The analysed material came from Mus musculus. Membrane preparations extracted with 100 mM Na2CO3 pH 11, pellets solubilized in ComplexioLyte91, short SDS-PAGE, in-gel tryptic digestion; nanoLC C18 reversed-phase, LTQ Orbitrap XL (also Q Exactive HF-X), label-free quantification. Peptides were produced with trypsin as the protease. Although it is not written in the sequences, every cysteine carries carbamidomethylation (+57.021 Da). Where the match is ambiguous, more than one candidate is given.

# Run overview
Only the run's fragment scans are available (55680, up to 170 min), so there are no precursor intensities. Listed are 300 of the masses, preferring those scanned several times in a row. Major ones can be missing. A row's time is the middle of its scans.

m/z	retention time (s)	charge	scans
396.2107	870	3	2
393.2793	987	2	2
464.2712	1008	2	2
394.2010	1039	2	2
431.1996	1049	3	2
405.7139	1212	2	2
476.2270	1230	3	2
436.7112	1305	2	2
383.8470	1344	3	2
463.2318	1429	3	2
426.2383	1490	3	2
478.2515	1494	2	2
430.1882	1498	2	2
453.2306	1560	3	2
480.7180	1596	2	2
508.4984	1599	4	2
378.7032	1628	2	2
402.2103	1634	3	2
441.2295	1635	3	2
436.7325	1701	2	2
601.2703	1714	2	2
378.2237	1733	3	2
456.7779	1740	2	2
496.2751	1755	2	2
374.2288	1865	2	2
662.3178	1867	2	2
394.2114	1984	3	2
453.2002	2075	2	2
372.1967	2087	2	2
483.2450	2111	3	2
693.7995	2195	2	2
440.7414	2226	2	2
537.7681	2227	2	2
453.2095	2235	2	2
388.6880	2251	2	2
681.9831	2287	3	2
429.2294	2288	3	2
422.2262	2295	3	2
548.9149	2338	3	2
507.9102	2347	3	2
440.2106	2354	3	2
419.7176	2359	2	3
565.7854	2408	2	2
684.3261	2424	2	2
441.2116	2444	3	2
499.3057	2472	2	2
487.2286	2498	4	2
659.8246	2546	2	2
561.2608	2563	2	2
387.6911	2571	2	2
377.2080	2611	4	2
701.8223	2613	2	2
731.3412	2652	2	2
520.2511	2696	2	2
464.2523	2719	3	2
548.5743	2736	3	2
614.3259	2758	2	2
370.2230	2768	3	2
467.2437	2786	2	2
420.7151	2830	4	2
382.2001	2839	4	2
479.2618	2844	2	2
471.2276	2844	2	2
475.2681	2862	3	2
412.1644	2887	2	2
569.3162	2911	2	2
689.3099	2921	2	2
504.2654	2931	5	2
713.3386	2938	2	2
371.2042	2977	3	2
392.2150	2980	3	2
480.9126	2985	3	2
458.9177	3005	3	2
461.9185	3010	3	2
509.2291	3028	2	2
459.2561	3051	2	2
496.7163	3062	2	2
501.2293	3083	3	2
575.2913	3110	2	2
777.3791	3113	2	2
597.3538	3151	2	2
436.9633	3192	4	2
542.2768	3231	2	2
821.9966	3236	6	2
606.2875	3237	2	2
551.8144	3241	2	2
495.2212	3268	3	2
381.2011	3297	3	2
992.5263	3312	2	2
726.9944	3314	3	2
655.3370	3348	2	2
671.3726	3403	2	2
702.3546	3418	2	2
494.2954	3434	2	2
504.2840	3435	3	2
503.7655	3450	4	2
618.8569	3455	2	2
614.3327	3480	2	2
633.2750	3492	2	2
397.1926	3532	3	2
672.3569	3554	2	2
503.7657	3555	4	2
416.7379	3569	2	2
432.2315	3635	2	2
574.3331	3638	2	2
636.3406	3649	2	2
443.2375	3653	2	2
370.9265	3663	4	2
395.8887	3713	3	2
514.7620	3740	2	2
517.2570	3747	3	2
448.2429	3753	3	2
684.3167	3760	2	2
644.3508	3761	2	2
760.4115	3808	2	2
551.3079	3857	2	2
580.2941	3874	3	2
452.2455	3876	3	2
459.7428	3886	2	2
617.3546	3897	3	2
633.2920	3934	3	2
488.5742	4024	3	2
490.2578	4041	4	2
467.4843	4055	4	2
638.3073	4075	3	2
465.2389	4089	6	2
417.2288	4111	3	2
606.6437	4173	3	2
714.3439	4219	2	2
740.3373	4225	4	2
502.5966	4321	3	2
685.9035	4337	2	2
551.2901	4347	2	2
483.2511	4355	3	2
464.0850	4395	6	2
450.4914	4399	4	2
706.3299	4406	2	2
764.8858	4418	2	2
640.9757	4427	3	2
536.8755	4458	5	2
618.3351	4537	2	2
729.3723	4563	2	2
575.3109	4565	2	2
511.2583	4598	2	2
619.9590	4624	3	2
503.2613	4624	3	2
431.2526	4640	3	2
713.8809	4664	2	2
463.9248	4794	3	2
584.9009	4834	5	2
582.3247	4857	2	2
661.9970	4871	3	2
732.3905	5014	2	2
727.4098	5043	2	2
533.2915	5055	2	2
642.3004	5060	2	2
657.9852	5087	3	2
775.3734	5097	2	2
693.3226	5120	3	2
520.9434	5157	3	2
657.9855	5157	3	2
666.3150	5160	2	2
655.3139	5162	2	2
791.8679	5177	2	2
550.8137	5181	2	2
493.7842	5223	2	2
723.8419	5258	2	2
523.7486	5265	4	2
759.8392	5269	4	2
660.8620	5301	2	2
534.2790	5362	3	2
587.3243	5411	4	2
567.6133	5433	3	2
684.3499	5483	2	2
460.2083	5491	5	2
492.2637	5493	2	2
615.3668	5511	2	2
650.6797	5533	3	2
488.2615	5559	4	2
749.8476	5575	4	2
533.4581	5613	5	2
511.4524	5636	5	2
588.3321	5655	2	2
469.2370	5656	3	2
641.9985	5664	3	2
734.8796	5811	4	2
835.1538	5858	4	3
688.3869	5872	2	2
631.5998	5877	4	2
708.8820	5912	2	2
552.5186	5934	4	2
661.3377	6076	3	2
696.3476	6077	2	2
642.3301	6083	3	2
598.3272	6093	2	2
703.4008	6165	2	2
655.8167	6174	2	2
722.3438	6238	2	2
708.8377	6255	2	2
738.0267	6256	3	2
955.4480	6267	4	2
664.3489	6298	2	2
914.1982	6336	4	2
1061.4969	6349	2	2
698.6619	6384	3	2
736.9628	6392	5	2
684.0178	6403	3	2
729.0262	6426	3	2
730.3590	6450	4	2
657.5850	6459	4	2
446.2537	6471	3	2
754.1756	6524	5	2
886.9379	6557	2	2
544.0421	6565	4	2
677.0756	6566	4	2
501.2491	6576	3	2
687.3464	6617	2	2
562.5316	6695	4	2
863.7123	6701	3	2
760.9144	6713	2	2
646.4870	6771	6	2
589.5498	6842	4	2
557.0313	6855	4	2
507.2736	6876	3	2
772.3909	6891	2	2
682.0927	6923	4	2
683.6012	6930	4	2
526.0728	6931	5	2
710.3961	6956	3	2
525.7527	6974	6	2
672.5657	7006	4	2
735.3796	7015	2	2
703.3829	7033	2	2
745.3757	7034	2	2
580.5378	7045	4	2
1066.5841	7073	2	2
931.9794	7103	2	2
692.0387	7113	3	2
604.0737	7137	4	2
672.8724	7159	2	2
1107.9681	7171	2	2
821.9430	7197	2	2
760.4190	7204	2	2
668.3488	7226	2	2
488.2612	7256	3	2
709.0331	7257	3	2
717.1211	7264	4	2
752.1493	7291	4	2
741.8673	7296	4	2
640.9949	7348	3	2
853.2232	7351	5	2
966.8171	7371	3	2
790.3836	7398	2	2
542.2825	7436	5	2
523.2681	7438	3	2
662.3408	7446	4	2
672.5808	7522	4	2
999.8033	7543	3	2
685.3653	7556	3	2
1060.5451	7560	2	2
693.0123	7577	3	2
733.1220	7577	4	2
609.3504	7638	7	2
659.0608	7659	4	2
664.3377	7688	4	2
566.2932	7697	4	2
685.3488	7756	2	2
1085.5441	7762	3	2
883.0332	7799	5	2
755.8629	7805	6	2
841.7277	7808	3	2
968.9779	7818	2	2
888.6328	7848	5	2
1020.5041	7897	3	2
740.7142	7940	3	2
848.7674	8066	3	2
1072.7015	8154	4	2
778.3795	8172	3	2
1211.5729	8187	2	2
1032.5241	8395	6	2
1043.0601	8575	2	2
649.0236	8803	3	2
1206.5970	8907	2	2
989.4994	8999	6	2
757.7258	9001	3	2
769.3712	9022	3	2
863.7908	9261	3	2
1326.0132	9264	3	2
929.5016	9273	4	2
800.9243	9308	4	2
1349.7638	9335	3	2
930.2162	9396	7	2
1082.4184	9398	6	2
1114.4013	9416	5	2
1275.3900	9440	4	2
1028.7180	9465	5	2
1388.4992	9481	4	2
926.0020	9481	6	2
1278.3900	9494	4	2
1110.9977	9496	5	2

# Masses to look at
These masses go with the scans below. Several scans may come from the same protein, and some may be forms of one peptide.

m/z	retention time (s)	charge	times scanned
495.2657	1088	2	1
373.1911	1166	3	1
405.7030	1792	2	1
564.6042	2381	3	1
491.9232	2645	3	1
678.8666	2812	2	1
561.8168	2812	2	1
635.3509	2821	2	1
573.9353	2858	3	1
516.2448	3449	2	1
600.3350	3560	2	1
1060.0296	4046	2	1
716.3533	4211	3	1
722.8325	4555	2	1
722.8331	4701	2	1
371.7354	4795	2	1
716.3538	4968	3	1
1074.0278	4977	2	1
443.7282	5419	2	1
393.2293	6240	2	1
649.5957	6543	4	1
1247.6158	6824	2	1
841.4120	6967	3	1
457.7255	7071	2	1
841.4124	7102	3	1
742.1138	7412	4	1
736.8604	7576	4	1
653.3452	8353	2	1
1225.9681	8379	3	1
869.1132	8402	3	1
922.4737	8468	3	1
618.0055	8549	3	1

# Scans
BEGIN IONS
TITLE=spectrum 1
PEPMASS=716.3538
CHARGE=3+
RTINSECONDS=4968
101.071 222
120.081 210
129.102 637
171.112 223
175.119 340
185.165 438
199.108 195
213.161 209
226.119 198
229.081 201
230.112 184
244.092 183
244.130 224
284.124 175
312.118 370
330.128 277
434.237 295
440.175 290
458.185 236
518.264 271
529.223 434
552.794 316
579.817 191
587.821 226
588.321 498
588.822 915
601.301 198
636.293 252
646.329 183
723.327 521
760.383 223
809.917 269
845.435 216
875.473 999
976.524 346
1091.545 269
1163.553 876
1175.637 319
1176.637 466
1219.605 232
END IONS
Best hit: [Formyl]-EATQAVLDKPETLSSDASTR
Probability correct: 90%
Peak identities: 175.119 is y1, 434.237 is y4, 636.293 is y6, 723.327 is y7, 1163.553 is y11, 646.329 is y12^2+, 760.383 is y14^2+, 809.917 is y15^2+, 845.435 is y16^2+, 229.081 is b2, 330.128 is b3, 458.185 is b4, 529.223 is b5, 312.118 is b3-H2O, 440.175 is b4-H2O, 101.071 is immonium Q

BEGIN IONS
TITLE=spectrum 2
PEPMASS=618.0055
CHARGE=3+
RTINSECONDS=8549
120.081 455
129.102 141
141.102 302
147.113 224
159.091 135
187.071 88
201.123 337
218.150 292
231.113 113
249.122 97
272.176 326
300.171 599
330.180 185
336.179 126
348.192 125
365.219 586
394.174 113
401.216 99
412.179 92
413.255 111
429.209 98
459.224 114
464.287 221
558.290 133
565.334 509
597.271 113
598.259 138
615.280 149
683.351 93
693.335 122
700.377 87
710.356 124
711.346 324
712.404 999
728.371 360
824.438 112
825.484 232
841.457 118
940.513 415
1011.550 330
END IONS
Best hit: IWISNGGLADIFTVFAK
Probability correct: 99%
Peak identities: 147.113 is y1, 218.150 is y2, 365.219 is y3, 464.287 is y4, 565.334 is y5, 712.404 is y6, 825.484 is y7, 940.513 is y8, 1011.550 is y9, 300.171 is b2, 413.255 is b3, 728.371 is b7, 841.457 is b8, 129.102 is y1-H2O, 201.123 is y2-NH3, 348.192 is y3-NH3, 710.356 is b7-H2O, 711.346 is b7-NH3, 824.438 is b8-NH3, 272.176 is a2, 700.377 is a7, 187.071 is internal-AD, 231.113 is internal-FT-H2O, 249.122 is internal-FT, 120.081 is immonium F, 159.091 is immonium W

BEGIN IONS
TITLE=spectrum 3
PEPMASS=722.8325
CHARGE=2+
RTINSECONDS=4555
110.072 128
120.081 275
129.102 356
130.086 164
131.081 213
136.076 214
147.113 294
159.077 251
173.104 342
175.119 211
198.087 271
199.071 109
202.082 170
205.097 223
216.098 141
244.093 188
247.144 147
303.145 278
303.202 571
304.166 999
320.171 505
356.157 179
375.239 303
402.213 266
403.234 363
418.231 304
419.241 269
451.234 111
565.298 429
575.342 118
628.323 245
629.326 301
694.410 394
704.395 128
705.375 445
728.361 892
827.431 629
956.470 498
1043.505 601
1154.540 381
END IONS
Best hit: ASNT[Formyl]SEVYFDGVK
Probability correct: 70%
Other possibilities: ASNTS[Formyl]EVYFDGVK - 5%; AS[Formyl]NTSEVYFDGVK - 5%
These differ only in where the modification sits.
Peak identities (best match): 147.113 is y1, 303.202 is y3, 418.231 is y4, 565.298 is y5, 728.361 is y6, 827.431 is y7, 956.470 is y8, 1043.505 is y9, 159.077 is b2, 129.102 is y1-H2O, 130.086 is y1-NH3, 1154.540 is y10-H2O, 131.081 is a2, 202.082 is internal-SN, 216.098 is internal-NT[Formyl]-CO, 244.093 is internal-NT[Formyl], 120.081 is immonium F, 136.076 is immonium Y

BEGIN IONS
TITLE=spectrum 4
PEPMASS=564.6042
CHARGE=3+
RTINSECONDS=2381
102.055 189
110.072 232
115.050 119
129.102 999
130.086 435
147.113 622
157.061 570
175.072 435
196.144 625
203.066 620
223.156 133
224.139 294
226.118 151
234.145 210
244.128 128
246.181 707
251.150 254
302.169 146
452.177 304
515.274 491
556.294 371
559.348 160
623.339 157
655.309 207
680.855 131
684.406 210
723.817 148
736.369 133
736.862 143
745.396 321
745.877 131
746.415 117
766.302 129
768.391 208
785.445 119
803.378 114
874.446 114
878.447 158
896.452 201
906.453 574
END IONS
Best hit: SDEDKDKEGEALEVK
Probability correct: 99%
Peak identities: 147.113 is y1, 246.181 is y2, 559.348 is y5, 874.446 is y8, 623.339 is y11^2+, 680.855 is y12^2+, 203.066 is b2, 723.817 is b13^2+, 129.102 is y1-H2O, 130.086 is y1-NH3, 736.369 is y13-H2O^2+, 736.862 is y13-NH3^2+, 175.072 is a2, 102.055 is immonium E

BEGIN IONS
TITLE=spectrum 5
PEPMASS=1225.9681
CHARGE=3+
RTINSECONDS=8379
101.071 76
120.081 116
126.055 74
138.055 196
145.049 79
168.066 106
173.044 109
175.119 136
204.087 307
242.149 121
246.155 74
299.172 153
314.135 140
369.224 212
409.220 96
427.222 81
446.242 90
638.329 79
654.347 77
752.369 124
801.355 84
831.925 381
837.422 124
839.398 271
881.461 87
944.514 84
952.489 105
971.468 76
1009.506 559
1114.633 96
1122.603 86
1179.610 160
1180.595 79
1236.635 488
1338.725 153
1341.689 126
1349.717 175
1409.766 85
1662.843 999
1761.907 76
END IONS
Best hit: VEDDTLQGLKELGAFGLQVPSELGGLGLSNTQYAR
Probability correct: 99%
Peak identities: 175.119 is y1, 246.155 is y2, 409.220 is y3, 638.329 is y5, 752.369 is y6, 839.398 is y7, 952.489 is y8, 1009.506 is y9, 1179.610 is y11, 1236.635 is y12, 1349.717 is y13, 1662.843 is y16, 831.925 is y16^2+, 1761.907 is y17, 881.461 is y17^2+, 1409.766 is y27^2+, 801.355 is b7, 971.468 is b9, 1341.689 is b12, 837.422 is b16^2+, 242.149 is internal-LQ, 299.172 is internal-LQG, 314.135 is internal-PSE, 427.222 is internal-PSEL, 446.242 is internal-FGLQ, 101.071 is immonium Q, 120.081 is immonium F

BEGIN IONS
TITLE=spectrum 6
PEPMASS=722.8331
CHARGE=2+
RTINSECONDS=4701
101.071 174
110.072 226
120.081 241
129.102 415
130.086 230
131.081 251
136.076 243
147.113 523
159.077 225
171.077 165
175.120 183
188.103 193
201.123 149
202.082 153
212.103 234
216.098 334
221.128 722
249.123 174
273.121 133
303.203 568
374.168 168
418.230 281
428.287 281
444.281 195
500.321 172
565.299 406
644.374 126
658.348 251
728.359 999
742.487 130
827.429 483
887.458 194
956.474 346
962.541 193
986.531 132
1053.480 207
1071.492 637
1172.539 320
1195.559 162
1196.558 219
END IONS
Best hit: ASNTS[Formyl]EVYFDGVK
Probability correct: 90%
Peak identities: 147.113 is y1, 303.203 is y3, 418.230 is y4, 565.299 is y5, 728.359 is y6, 827.429 is y7, 956.474 is y8, 1071.492 is y9, 1172.539 is y10, 159.077 is b2, 273.121 is b3, 374.168 is b4, 129.102 is y1-H2O, 130.086 is y1-NH3, 1053.480 is y9-H2O, 131.081 is a2, 188.103 is internal-NT-CO, 202.082 is internal-SN, 216.098 is internal-NT, 120.081 is immonium F, 136.076 is immonium Y

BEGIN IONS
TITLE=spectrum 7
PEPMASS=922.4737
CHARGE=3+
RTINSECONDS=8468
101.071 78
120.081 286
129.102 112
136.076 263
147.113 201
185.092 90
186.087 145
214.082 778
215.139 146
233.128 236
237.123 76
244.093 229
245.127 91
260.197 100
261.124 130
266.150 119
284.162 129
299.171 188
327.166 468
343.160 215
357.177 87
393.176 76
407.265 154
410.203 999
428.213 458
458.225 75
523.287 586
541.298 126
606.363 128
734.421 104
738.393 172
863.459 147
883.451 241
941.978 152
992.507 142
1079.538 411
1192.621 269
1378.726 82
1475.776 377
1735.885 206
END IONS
Best hit: [Formyl]-GQLTIDQVFPYPSVLSEEQAQFLK
Probability correct: 90%
Peak identities: 147.113 is y1, 260.197 is y2, 407.265 is y3, 606.363 is y5, 734.421 is y6, 863.459 is y7, 992.507 is y8, 1079.538 is y9, 1192.621 is y10, 1378.726 is y12, 1475.776 is y13, 738.393 is y13^2+, 1735.885 is y15, 941.978 is y16^2+, 214.082 is b2, 327.166 is b3, 428.213 is b4, 541.298 is b5, 883.451 is b8, 129.102 is y1-H2O, 410.203 is b4-H2O, 523.287 is b5-H2O, 186.087 is a2, 299.171 is a3, 185.092 is internal-PS, 215.139 is internal-LT, 233.128 is internal-PY-CO, 244.093 is internal-DQ, 245.127 is internal-FP, 261.124 is internal-PY, 266.150 is internal-PSV-H2O, 284.162 is internal-PSV, 343.160 is internal-DQV, 357.177 is internal-IDQ, 458.225 is internal-TIDQ, 101.071 is immonium Q, 120.081 is immonium F, 136.076 is immonium Y

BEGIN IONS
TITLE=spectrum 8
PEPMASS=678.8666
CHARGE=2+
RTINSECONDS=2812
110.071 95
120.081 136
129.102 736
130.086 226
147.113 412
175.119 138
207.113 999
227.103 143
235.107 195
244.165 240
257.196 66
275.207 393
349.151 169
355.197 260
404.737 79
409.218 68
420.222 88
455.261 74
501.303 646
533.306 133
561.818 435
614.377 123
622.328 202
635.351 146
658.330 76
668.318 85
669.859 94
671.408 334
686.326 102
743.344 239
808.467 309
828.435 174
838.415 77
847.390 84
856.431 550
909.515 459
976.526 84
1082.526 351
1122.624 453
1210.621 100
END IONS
Best hit: SFGGVTHGLPEKK
Probability correct: 99%
Peak identities: 147.113 is y1, 275.207 is y2, 501.303 is y4, 671.408 is y6, 808.467 is y7, 404.737 is y7^2+, 909.515 is y8, 455.261 is y8^2+, 533.306 is y10^2+, 1122.624 is y11, 561.818 is y11^2+, 635.351 is y12^2+, 235.107 is b2, 349.151 is b4, 686.326 is b7, 743.344 is b8, 856.431 is b9, 1082.526 is b11, 1210.621 is b12, 129.102 is y1-H2O, 130.086 is y1-NH3, 257.196 is y2-H2O, 668.318 is b7-H2O, 838.415 is b9-H2O, 207.113 is a2, 658.330 is a7, 828.435 is a9, 669.859 is prec-H2O^2+, 227.103 is internal-PE, 355.197 is internal-PEK, 409.218 is internal-THGL, 110.071 is immonium H, 120.081 is immonium F

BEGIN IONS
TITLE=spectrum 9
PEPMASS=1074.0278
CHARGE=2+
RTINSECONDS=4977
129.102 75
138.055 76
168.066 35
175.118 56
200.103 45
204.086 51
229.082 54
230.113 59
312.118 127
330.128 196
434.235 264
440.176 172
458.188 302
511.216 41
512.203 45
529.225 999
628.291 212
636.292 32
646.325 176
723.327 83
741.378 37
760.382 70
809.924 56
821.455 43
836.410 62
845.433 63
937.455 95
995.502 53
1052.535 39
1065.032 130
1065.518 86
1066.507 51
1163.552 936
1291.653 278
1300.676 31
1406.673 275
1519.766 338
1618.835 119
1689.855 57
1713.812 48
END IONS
Same neutral mass as scan 1, in a different charge state and at about the same time. Shared peaks include scan 1's y4, y6, y7, y11, y12^2+, y14^2+, y15^2+ and y16^2+.
Best hit: [Formyl]-EATQAVLDKPETLSSDASTR
Probability correct: 90%
Peak identities: 175.118 is y1, 434.235 is y4, 636.292 is y6, 723.327 is y7, 836.410 is y8, 937.455 is y9, 1066.507 is y10, 1163.552 is y11, 1291.653 is y12, 646.325 is y12^2+, 1406.673 is y13, 1519.766 is y14, 760.382 is y14^2+, 1618.835 is y15, 809.924 is y15^2+, 1689.855 is y16, 845.433 is y16^2+, 995.502 is y19^2+, 229.082 is b2, 330.128 is b3, 458.188 is b4, 529.225 is b5, 628.291 is b6, 741.378 is b7, 1713.812 is b16, 312.118 is b3-H2O, 440.176 is b4-H2O, 511.216 is b5-H2O, 512.203 is b5-NH3, 1065.032 is prec-H2O^2+, 1065.518 is prec-NH3^2+, 200.103 is internal-QA, 230.113 is internal-TQ

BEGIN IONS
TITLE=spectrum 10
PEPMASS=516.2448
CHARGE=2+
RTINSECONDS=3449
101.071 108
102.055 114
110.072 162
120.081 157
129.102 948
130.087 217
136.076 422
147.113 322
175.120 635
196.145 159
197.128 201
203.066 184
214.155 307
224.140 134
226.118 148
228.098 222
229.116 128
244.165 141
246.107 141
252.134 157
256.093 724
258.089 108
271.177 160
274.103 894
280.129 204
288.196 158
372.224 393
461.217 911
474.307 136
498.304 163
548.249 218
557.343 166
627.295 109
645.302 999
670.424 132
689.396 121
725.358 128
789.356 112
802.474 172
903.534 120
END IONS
Best hit: [Formyl]-SSAIPSPCGK
Probability correct: 40%
Other possibilities: SS[Formyl]AIPSPCGK - 25%; S[Formyl]SAIPSPCGK - 25%
These differ only in where the modification sits.
Peak identities (best match): 147.113 is y1, 461.217 is y4, 548.249 is y5, 645.302 is y6, 203.066 is b2, 274.103 is b3, 129.102 is y1-H2O, 130.087 is y1-NH3, 627.295 is y6-H2O, 256.093 is b3-H2O, 246.107 is a3, 258.089 is internal-PC

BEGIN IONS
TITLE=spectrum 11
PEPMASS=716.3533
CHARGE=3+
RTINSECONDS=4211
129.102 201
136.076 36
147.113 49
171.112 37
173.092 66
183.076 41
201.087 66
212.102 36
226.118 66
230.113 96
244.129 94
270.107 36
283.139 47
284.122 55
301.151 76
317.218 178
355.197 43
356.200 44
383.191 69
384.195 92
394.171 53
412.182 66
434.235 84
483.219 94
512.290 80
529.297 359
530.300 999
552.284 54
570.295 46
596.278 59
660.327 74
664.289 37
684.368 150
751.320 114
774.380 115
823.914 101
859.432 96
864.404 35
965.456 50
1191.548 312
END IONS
Best hit: EATQAVLDKPETLSS[Formyl]DASTR
Probability correct: 80%
Peak identities: 434.235 is y4, 664.289 is y6, 751.320 is y7, 864.404 is y8, 965.456 is y9, 1191.548 is y11, 596.278 is y11^2+, 660.327 is y12^2+, 774.380 is y14^2+, 823.914 is y15^2+, 859.432 is y16^2+, 201.087 is b2, 183.076 is b2-H2O, 284.122 is b3-H2O, 412.182 is b4-H2O, 483.219 is b5-H2O, 173.092 is a2, 283.139 is internal-ATQ-H2O, 301.151 is internal-ATQ, 355.197 is internal-KPE

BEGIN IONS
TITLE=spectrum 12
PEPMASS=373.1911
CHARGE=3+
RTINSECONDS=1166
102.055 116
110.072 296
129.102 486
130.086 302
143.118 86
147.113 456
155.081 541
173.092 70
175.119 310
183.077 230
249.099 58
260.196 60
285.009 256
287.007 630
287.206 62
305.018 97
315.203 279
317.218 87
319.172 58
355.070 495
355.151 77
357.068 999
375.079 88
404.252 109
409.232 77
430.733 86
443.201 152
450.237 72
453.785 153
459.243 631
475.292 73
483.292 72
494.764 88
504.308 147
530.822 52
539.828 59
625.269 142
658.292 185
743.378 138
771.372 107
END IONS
Best hit: EAGGRGDASGLK
Probability correct: 99%
Peak identities: 147.113 is y1, 260.196 is y2, 317.218 is y3, 404.252 is y4, 475.292 is y5, 430.733 is y9^2+, 459.243 is y10^2+, 494.764 is y11^2+, 129.102 is y1-H2O, 130.086 is y1-NH3, 450.237 is y10-H2O^2+, 183.077 is b2-H2O, 625.269 is b7-H2O, 102.055 is a1, 173.092 is a2

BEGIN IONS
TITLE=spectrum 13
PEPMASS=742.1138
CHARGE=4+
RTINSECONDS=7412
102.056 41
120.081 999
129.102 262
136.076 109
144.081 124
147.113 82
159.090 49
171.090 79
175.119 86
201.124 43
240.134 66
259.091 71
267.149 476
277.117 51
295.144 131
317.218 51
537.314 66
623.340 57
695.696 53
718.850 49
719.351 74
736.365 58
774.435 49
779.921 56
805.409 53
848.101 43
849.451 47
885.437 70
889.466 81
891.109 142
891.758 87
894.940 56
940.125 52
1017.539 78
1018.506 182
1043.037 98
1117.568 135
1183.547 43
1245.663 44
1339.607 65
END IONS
Best hit: FFEEVNDPAKN[Deamidated]DALEKVEDDTLQGLK
Probability correct: 90%
Peak identities: 147.113 is y1, 317.218 is y3, 774.435 is y7, 889.466 is y8, 1018.506 is y9, 1117.568 is y10, 1245.663 is y11, 623.340 is y11^2+, 779.921 is y14^2+, 894.940 is y16^2+, 1043.037 is y19^2+, 695.696 is y19^3+, 891.109 is y24^3+, 940.125 is y25^3+, 295.144 is b2, 129.102 is y1-H2O, 267.149 is a2, 259.091 is internal-EE, 277.117 is internal-FE, 102.056 is immonium E, 120.081 is immonium F

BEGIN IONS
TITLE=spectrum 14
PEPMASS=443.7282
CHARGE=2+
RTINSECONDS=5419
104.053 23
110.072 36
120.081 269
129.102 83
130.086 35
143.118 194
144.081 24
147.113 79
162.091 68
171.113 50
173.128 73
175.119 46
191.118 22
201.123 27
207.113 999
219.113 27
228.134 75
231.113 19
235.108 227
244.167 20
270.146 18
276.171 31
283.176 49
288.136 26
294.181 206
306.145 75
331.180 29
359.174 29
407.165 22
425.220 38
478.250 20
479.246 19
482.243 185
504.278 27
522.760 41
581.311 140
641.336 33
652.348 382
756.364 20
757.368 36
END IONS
Best hit: SFAVGMFK
Probability correct: 99%
Peak identities: 147.113 is y1, 294.181 is y2, 425.220 is y3, 482.243 is y4, 581.311 is y5, 652.348 is y6, 235.108 is b2, 306.145 is b3, 129.102 is y1-H2O, 130.086 is y1-NH3, 276.171 is y2-H2O, 288.136 is b3-H2O, 207.113 is a2, 143.118 is internal-AV-CO, 171.113 is internal-AV, 191.118 is internal-FA-CO, 219.113 is internal-FA, 228.134 is internal-AVG, 359.174 is internal-AVGM, 104.053 is immonium M, 120.081 is immonium F

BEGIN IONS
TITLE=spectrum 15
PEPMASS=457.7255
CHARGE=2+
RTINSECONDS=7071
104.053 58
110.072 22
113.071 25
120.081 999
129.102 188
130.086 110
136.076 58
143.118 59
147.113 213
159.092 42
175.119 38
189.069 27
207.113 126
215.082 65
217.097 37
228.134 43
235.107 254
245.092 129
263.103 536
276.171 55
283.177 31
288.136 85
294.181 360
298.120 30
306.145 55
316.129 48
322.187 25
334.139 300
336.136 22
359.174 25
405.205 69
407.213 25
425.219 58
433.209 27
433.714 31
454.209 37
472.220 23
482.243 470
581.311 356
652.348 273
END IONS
Compared with scan 14, the neutral mass is about 27.99 Da heavier. The peaks in common include that scan's y1, y2, y3, y4, y5 and y6. Moved by the same mass: scan 14's b2 to 263.103, b3 to 334.139.
Best hit: [Formyl]-SFAVGMFK
Probability correct: 70%
Other possibilities: S[Formyl]FAVGMFK - 20%
These differ only in where the modification sits.
Peak identities (best match): 147.113 is y1, 294.181 is y2, 425.219 is y3, 482.243 is y4, 581.311 is y5, 652.348 is y6, 263.103 is b2, 334.139 is b3, 433.209 is b4, 129.102 is y1-H2O, 130.086 is y1-NH3, 276.171 is y2-H2O, 407.213 is y3-H2O, 245.092 is b2-H2O, 316.129 is b3-H2O, 472.220 is b5-H2O, 235.107 is a2, 306.145 is a3, 189.069 is internal-GM, 228.134 is internal-AVG, 288.136 is internal-VGM, 336.136 is internal-GMF, 359.174 is internal-AVGM, 104.053 is immonium M, 120.081 is immonium F

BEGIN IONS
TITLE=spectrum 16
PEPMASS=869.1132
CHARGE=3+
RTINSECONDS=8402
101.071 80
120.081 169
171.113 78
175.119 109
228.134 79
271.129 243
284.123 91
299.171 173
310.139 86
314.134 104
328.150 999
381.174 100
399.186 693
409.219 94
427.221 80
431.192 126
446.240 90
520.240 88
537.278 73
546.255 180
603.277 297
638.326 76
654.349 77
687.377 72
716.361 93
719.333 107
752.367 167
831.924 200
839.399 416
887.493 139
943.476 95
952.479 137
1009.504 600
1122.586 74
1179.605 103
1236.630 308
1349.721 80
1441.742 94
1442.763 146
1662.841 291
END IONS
Compared with scan 5, this peptide measures about 1070.56 Da lighter. Shared peaks include scan 5's y7, y8, y9, y11, y12, y13, y16 and y16^2+. Shifted by that mass: that scan's b12 to 271.129 (b2 here).
Best hit: [Formyl]-ELGAFGLQVPSELGGLGLSNTQYAR
Probability correct: 90%
Peak identities: 175.119 is y1, 409.219 is y3, 537.278 is y4, 638.326 is y5, 752.367 is y6, 839.399 is y7, 952.479 is y8, 1009.504 is y9, 1122.586 is y10, 1179.605 is y11, 1236.630 is y12, 1349.721 is y13, 1662.841 is y16, 831.924 is y16^2+, 271.129 is b2, 328.150 is b3, 399.186 is b4, 546.255 is b5, 603.277 is b6, 716.361 is b7, 310.139 is b3-H2O, 381.174 is b4-H2O, 171.113 is internal-LG, 228.134 is internal-QV, 299.171 is internal-GLQ, 314.134 is internal-PSE, 427.221 is internal-PSEL, 446.240 is internal-FGLQ, 101.071 is immonium Q, 120.081 is immonium F

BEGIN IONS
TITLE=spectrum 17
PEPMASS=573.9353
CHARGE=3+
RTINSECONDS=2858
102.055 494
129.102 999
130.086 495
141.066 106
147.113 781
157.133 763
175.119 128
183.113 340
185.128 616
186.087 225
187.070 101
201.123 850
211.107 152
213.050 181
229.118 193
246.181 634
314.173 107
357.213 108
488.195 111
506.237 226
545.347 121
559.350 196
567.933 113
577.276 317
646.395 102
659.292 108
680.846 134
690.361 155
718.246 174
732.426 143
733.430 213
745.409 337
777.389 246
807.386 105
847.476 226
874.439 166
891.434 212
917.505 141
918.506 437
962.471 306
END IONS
Relative to scan 4, this peptide measures about 27.99 Da heavier. Recurring here: scan 4's y1, y2, y5, y8 and y12^2+.
Best hit: [Formyl]-SDEDKDKEGEALEVK
Probability correct: 85%
Other possibilities: S[Formyl]DEDKDKEGEALEVK - 5%
These differ only in where the modification sits.
Peak identities (best match): 147.113 is y1, 246.181 is y2, 559.350 is y5, 745.409 is y7, 874.439 is y8, 680.846 is y12^2+, 718.246 is b6, 488.195 is b8^2+, 129.102 is y1-H2O, 130.086 is y1-NH3, 357.213 is y3-H2O, 213.050 is b2-H2O, 567.933 is prec-H2O^3+, 102.055 is immonium E

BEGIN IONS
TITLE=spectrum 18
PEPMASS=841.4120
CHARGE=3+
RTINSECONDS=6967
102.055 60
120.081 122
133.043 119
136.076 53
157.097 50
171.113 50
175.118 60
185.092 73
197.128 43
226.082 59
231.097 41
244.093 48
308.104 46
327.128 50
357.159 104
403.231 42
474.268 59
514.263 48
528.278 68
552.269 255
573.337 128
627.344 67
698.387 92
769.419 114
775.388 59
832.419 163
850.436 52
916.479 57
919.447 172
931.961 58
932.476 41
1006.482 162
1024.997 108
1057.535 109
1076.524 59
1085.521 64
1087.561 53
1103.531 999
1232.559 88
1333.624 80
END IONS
Best hit: VASGQALAAFCLTEPSSGSDVAS[Formyl]IR
Probability correct: 85%
Peak identities: 175.118 is y1, 403.231 is y3, 474.268 is y4, 573.337 is y5, 775.388 is y7, 832.419 is y8, 919.447 is y9, 1006.482 is y10, 1103.531 is y11, 552.269 is y11^2+, 1232.559 is y12, 1333.624 is y13, 171.113 is b2, 514.263 is b6, 627.344 is b7, 698.387 is b8, 769.419 is b9, 916.479 is b10, 1076.524 is b11, 1085.521 is y11-H2O, 157.097 is internal-PS-CO, 185.092 is internal-PS, 231.097 is internal-TE, 308.104 is internal-FC, 102.055 is immonium E, 120.081 is immonium F, 133.043 is immonium C(cam)

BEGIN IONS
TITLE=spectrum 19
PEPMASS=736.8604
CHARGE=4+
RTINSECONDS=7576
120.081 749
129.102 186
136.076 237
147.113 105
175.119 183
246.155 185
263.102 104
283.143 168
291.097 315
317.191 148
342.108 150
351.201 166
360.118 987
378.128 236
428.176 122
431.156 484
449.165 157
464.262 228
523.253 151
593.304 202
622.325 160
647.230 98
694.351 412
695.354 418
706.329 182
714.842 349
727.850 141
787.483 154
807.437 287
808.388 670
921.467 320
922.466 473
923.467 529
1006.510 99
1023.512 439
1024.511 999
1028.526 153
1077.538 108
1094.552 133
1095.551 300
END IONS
Best hit: ASNTSEVYFDGVKVPSENVLGEVGDGFK
Probability correct: 60%
Peak identities: 147.113 is y1, 351.201 is y3, 523.253 is y5, 622.325 is y6, 808.388 is y8, 921.467 is y9, 129.102 is y1-H2O, 428.176 is internal-PSEN, 120.081 is immonium F, 136.076 is immonium Y

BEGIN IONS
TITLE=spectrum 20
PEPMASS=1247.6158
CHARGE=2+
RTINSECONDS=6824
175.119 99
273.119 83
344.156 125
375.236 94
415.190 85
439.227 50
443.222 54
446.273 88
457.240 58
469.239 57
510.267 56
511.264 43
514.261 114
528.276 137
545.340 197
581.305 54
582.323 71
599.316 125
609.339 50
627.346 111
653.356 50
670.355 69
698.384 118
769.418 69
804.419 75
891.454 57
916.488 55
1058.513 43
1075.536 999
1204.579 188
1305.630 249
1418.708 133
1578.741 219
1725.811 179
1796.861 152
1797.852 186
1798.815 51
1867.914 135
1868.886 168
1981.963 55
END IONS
Compared with scan 18, this peptide measures about 28.00 Da lighter. The peaks in common include scan 18's b6, b7, b8, b9, b10 and y1. Shifted by that mass: scan 18's y3 to 375.236, y4 to 446.273, y5 to 545.340, y8 to 804.419, y9 to 891.454.
Best hit: VASGQALAAFCLTEPSSGSDVASIR
Probability correct: 99%
Peak identities: 175.119 is y1, 375.236 is y3, 446.273 is y4, 545.340 is y5, 804.419 is y8, 891.454 is y9, 1075.536 is y11, 1204.579 is y12, 1305.630 is y13, 1418.708 is y14, 1578.741 is y15, 1725.811 is y16, 1796.861 is y17, 443.222 is b5, 514.261 is b6, 627.346 is b7, 698.384 is b8, 769.418 is b9, 916.488 is b10, 609.339 is b7-H2O, 1058.513 is b11-H2O, 273.119 is internal-SGQ, 344.156 is internal-ASGQ, 1797.852 is y17 isotope

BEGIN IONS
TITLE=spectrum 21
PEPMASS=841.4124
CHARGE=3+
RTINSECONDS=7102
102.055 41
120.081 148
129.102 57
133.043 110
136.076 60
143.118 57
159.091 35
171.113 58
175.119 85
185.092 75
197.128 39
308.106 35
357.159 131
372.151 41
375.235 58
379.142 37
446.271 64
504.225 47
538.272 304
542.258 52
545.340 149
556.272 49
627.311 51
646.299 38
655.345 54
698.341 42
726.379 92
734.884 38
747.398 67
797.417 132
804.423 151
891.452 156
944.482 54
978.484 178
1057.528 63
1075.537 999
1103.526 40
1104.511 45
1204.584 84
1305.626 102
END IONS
Compared with scan 20, this peptide measures about 28.00 Da heavier. Shared peaks include that scan's y3, y4, y5, y8, y9, y11, y12 and y13. Moved by the same mass: that scan's b6 to 542.258, b7 to 655.345, b8 to 726.379, b9 to 797.417, b10 to 944.482.
Best hit: VAS[Formyl]GQALAAFCLTEPSSGSDVASIR
Probability correct: 70%
Other possibilities: [Formyl]-VASGQALAAFCLTEPSSGSDVASIR - 15%
These differ only in where the modification sits.
Peak identities (best match): 175.119 is y1, 375.235 is y3, 446.271 is y4, 545.340 is y5, 747.398 is y7, 804.423 is y8, 891.452 is y9, 978.484 is y10, 1075.537 is y11, 538.272 is y11^2+, 1204.584 is y12, 1305.626 is y13, 171.113 is b2, 542.258 is b6, 655.345 is b7, 726.379 is b8, 797.417 is b9, 944.482 is b10, 1104.511 is b11, 1057.528 is y11-H2O, 143.118 is a2, 185.092 is internal-PS, 308.106 is internal-FC, 372.151 is internal-AS[Formyl]GQ, 379.142 is internal-AFC, 102.055 is immonium E, 120.081 is immonium F, 133.043 is immonium C(cam)

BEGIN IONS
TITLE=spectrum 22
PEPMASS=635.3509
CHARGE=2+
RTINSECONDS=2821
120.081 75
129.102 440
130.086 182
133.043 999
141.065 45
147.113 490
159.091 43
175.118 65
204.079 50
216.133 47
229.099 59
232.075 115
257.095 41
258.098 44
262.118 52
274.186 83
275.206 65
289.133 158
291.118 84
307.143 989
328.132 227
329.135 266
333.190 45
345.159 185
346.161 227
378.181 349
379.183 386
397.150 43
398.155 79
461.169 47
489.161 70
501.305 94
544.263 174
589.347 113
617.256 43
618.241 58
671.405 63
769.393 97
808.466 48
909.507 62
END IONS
Against scan 8, this peptide measures about 87.03 Da lighter. The peaks in common include that scan's y1, y2, y4, y6, y7 and y8. Shifted by that mass: scan 8's b4 to 262.118 (b3 here), b9 to 769.393 (b8 here).
Best hit: FGGVTHGLPEKK
Probability correct: 99%
Peak identities: 147.113 is y1, 275.206 is y2, 501.305 is y4, 671.405 is y6, 808.466 is y7, 909.507 is y8, 262.118 is b3, 769.393 is b8, 129.102 is y1-H2O, 130.086 is y1-NH3, 120.081 is immonium F

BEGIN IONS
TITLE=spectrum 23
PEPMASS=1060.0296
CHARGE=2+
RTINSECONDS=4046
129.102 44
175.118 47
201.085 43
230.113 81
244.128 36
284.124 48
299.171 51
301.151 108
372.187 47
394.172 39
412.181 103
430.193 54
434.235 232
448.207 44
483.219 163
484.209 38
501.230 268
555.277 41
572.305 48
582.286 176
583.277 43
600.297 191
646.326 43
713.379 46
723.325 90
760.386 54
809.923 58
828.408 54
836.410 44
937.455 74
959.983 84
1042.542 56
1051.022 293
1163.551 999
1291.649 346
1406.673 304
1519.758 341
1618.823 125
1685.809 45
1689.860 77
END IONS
Relative to scan 1, this peptide measures about 27.99 Da lighter. The peaks in common include that scan's y1, y4, y7, y11, y12^2+, y14^2+ and y15^2+. Shifted by that mass: scan 1's b2 to 201.085, b4 to 430.193, b5 to 501.230.
Best hit: EATQAVLDKPETLSSDASTR
Probability correct: 99%
Peak identities: 175.118 is y1, 434.235 is y4, 723.325 is y7, 836.410 is y8, 937.455 is y9, 1163.551 is y11, 1291.649 is y12, 646.326 is y12^2+, 1406.673 is y13, 1519.758 is y14, 760.386 is y14^2+, 1618.823 is y15, 809.923 is y15^2+, 1689.860 is y16, 959.983 is y18^2+, 201.085 is b2, 430.193 is b4, 501.230 is b5, 600.297 is b6, 713.379 is b7, 828.408 is b8, 1685.809 is b16, 284.124 is b3-H2O, 412.181 is b4-H2O, 483.219 is b5-H2O, 583.277 is b6-NH3, 572.305 is a6, 1051.022 is prec-H2O^2+, 230.113 is internal-TQ, 244.128 is internal-DK, 299.171 is internal-QAV, 301.151 is internal-ATQ, 372.187 is internal-ATQA

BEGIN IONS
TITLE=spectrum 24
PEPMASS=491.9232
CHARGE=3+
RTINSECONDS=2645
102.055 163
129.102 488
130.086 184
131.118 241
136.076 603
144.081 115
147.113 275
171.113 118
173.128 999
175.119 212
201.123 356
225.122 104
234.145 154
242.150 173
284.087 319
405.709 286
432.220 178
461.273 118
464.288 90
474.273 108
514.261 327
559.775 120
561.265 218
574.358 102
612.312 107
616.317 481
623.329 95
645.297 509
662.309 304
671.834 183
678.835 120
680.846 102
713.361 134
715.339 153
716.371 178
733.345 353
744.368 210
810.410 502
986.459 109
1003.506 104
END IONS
Best hit: VENKDDQALNLSK
Probability correct: 99%
Peak identities: 147.113 is y1, 234.145 is y2, 461.273 is y4, 574.358 is y5, 1003.506 is y9, 623.329 is y11^2+, 129.102 is y1-H2O, 130.086 is y1-NH3, 678.835 is y12-H2O^2+, 201.123 is a2, 102.055 is immonium E

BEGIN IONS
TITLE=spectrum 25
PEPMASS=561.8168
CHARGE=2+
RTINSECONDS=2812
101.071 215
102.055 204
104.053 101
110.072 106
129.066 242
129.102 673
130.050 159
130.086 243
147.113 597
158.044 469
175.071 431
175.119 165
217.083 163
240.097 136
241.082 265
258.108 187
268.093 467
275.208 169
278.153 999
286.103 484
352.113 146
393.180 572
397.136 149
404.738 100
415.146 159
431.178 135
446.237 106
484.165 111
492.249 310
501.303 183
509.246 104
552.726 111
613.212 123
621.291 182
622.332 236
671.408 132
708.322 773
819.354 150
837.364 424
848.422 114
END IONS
Compared with scan 22, the neutral mass is about 147.07 Da lighter. Shared peaks include scan 22's y1, y2, y4 and y6. Shifted by that mass: scan 22's b8 to 622.332 (b7 here).
Best hit: GGVTHGLPEKK
Probability correct: 99%
Peak identities: 147.113 is y1, 275.208 is y2, 501.303 is y4, 671.408 is y6, 404.738 is y7^2+, 509.246 is b6, 622.332 is b7, 848.422 is b9, 129.102 is y1-H2O, 130.086 is y1-NH3, 102.055 is immonium E, 110.072 is immonium H

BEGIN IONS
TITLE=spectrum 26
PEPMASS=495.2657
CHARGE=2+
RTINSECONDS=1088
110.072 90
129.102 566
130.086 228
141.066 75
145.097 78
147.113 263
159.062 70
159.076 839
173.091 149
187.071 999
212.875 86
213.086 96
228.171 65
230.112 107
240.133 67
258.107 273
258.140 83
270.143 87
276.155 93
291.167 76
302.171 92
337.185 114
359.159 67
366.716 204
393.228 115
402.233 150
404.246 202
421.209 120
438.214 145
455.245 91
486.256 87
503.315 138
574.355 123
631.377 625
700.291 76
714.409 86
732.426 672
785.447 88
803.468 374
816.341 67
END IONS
Best hit: DAATGAVKEK
Probability correct: 99%
Peak identities: 147.113 is y1, 276.155 is y2, 404.246 is y3, 503.315 is y4, 574.355 is y5, 631.377 is y6, 732.426 is y7, 366.716 is y7^2+, 803.468 is y8, 402.233 is y8^2+, 187.071 is b2, 258.107 is b3, 359.159 is b4, 129.102 is y1-H2O, 130.086 is y1-NH3, 258.140 is y2-H2O, 714.409 is y7-H2O, 785.447 is y8-H2O, 393.228 is y8-H2O^2+, 159.076 is a2, 230.112 is a3, 486.256 is prec-H2O^2+, 145.097 is internal-AT-CO, 173.091 is internal-AT, 228.171 is internal-VK

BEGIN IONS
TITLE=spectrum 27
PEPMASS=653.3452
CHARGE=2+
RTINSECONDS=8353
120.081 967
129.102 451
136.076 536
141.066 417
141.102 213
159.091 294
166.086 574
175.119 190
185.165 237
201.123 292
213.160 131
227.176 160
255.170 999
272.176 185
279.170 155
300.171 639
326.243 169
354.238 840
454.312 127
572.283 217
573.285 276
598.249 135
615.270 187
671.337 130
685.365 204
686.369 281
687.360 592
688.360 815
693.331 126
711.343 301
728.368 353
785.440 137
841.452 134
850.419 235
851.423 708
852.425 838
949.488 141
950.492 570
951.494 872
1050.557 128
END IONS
Against scan 2, this peptide measures about 546.32 Da lighter. Shared peaks include scan 2's b2, b7 and b8. Shifted by that mass: scan 2's y6 to 166.086 (y1 here), y7 to 279.170 (y2 here).
Best hit: IWISNGGLADIF
Probability correct: 85%
Peak identities: 166.086 is y1, 279.170 is y2, 300.171 is b2, 728.368 is b7, 841.452 is b8, 711.343 is b7-NH3, 272.176 is a2, 120.081 is immonium F, 159.091 is immonium W

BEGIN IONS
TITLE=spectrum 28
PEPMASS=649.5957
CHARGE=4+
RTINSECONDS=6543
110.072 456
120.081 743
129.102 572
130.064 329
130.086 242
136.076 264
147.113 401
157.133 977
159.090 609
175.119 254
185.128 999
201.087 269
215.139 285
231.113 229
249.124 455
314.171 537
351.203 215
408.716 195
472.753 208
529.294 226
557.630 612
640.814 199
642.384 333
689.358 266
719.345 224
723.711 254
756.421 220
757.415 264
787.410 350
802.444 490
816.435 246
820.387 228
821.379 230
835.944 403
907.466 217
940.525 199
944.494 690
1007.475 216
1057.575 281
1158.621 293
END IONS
Best hit: LAEIVGM[Oxidation]HDLGVSVTLGAHQSIGFK
Probability correct: 90%
Peak identities: 147.113 is y1, 351.203 is y3, 816.435 is y7, 408.716 is y7^2+, 944.494 is y9, 472.753 is y9^2+, 1057.575 is y10, 529.294 is y10^2+, 1158.621 is y11, 723.711 is y21^3+, 185.128 is b2, 314.171 is b3, 129.102 is y1-H2O, 130.086 is y1-NH3, 157.133 is a2, 201.087 is internal-AE, 215.139 is internal-TL, 110.072 is immonium H, 120.081 is immonium F

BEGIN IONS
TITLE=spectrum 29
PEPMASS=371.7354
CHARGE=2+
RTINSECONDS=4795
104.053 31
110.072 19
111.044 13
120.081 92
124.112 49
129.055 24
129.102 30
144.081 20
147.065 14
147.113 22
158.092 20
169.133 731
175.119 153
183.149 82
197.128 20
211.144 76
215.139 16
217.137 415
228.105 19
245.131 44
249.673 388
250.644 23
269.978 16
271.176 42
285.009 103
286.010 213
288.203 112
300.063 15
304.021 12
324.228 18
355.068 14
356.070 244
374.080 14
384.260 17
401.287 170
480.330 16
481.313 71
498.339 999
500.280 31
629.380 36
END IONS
Best hit: no reliable match

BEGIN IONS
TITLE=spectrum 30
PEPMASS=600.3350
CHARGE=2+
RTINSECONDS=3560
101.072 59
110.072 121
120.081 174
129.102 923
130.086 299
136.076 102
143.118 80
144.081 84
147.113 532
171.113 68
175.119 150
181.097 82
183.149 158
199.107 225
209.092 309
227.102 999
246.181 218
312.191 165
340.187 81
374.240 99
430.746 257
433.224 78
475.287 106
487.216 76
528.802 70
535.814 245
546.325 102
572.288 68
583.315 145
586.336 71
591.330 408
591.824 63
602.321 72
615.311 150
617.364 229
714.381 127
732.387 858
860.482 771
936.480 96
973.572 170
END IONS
Best hit: [Formyl]-TPIKDAATGAVK
Probability correct: 85%
Peak identities: 147.113 is y1, 246.181 is y2, 374.240 is y4, 475.287 is y5, 546.325 is y6, 617.364 is y7, 732.387 is y8, 860.482 is y9, 430.746 is y9^2+, 973.572 is y10, 535.814 is y11^2+, 227.102 is b2, 340.187 is b3, 129.102 is y1-H2O, 130.086 is y1-NH3, 714.381 is y8-H2O, 209.092 is b2-H2O, 433.224 is b9-H2O^2+, 936.480 is b10-H2O, 199.107 is a2, 312.191 is a3, 591.330 is prec-H2O^2+, 591.824 is prec-NH3^2+, 143.118 is internal-AV-CO, 171.113 is internal-AV

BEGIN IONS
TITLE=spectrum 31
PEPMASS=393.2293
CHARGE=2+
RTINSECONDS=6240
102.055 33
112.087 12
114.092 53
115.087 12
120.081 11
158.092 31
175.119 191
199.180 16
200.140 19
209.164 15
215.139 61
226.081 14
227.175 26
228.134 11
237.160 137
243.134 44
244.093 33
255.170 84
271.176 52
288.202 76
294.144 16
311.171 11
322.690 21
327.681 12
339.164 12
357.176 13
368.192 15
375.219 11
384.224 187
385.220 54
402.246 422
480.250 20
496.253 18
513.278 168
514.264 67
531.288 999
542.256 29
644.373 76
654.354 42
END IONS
Best hit: [Acetyl]-VLADLGR
Probability correct: 70%
Peak identities: 175.119 is y1, 531.288 is y5, 644.373 is y6, 322.690 is y6^2+, 255.170 is b2, 158.092 is y1-NH3, 513.278 is y5-H2O, 514.264 is y5-NH3, 237.160 is b2-H2O, 114.092 is a1, 227.175 is a2, 384.224 is prec-H2O^2+, 357.176 is internal-ADLG, 112.087 is immonium R-NH3

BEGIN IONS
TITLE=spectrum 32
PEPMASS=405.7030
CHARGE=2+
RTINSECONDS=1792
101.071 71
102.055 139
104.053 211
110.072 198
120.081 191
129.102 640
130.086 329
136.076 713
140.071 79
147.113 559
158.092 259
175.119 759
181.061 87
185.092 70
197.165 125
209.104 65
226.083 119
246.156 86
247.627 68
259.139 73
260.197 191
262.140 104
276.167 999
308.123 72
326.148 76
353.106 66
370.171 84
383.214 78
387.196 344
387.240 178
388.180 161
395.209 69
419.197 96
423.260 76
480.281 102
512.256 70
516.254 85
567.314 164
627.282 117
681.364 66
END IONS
Best hit: ENSGYLK
Probability correct: 95%
Peak identities: 147.113 is y1, 260.197 is y2, 423.260 is y3, 480.281 is y4, 567.314 is y5, 129.102 is y1-H2O, 130.086 is y1-NH3, 226.083 is b2-H2O, 102.055 is a1, 308.123 is internal-SGY, 136.076 is immonium Y

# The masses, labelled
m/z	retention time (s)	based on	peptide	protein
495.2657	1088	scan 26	DAATGAVKEK	Acadvl
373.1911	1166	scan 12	EAGGRGDASGLK	Tomm70
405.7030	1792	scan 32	ENSGYLK	Tomm70
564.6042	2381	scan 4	SDEDKDKEGEALEVK	Tomm70
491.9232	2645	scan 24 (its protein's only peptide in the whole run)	VENKDDQALNLSK	Trarg1 (rests on one peptide)
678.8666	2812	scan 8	SFGGVTHGLPEKK	Acadvl
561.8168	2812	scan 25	GGVTHGLPEKK	Acadvl
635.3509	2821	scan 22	FGGVTHGLPEKK	Acadvl
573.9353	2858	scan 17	[Formyl]-SDEDKDKEGEALEVK (site uncertain)	Tomm70
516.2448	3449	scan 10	[Formyl]-SSAIPSPCGK (site uncertain)	Acadvl
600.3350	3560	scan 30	[Formyl]-TPIKDAATGAVK	Acadvl
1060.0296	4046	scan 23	EATQAVLDKPETLSSDASTR	Acadvl
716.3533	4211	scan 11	EATQAVLDKPETLSS[Formyl]DASTR (uncertain)	Acadvl, if the peptide is right
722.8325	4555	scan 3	ASNT[Formyl]SEVYFDGVK (site uncertain)	Acadvl
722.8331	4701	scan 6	ASNTS[Formyl]EVYFDGVK	Acadvl
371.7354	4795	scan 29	no label	-
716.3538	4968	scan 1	[Formyl]-EATQAVLDKPETLSSDASTR	Acadvl
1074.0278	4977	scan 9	[Formyl]-EATQAVLDKPETLSSDASTR	Acadvl
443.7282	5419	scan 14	SFAVGMFK	Acadvl
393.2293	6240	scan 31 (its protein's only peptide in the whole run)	[Acetyl]-VLADLGR (uncertain)	Srp54, if the peptide is right (rests on one peptide)
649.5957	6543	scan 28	LAEIVGM[Oxidation]HDLGVSVTLGAHQSIGFK	Acadvl
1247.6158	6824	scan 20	VASGQALAAFCLTEPSSGSDVASIR	Acadvl
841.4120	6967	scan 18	VASGQALAAFCLTEPSSGSDVAS[Formyl]IR	Acadvl
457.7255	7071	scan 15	[Formyl]-SFAVGMFK (site uncertain)	Acadvl
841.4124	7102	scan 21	VAS[Formyl]GQALAAFCLTEPSSGSDVASIR (site uncertain)	Acadvl
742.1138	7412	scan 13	FFEEVNDPAKN[Deamidated]DALEKVEDDTLQGLK	Acadvl
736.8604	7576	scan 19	ASNTSEVYFDGVKVPSENVLGEVGDGFK (uncertain)	Acadvl, if the peptide is right
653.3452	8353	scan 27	IWISNGGLADIF	Acadvl
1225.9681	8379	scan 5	VEDDTLQGLKELGAFGLQVPSELGGLGLSNTQYAR	Acadvl
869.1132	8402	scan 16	[Formyl]-ELGAFGLQVPSELGGLGLSNTQYAR	Acadvl
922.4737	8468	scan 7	[Formyl]-GQLTIDQVFPYPSVLSEEQAQFLK	Acadvl
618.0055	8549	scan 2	IWISNGGLADIFTVFAK	Acadvl

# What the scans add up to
- Scans 1, 2, 3, 5, 6, 7, 8, 9, 10, 13, 14, 15, 16, 18, 20, 21, 22, 23, 25, 26, 27, 28 and 30: 17 peptides of Very long-chain specific acyl-CoA dehydrogenase, mitochondrial (Acadvl, P50544). These scans cover residues 44-63, 73-104, 113-188, 206-240, 249-279, 288-300 and 305-317 of its 656 residues. Scans 11 and 19 may belong here too.
- Scans 4, 12, 17 and 32: 3 peptides of Mitochondrial import receptor subunit TOM70 (Tomm70, Q9CZW5). These scans cover residues 70-81 and 282-303 of its 611 residues.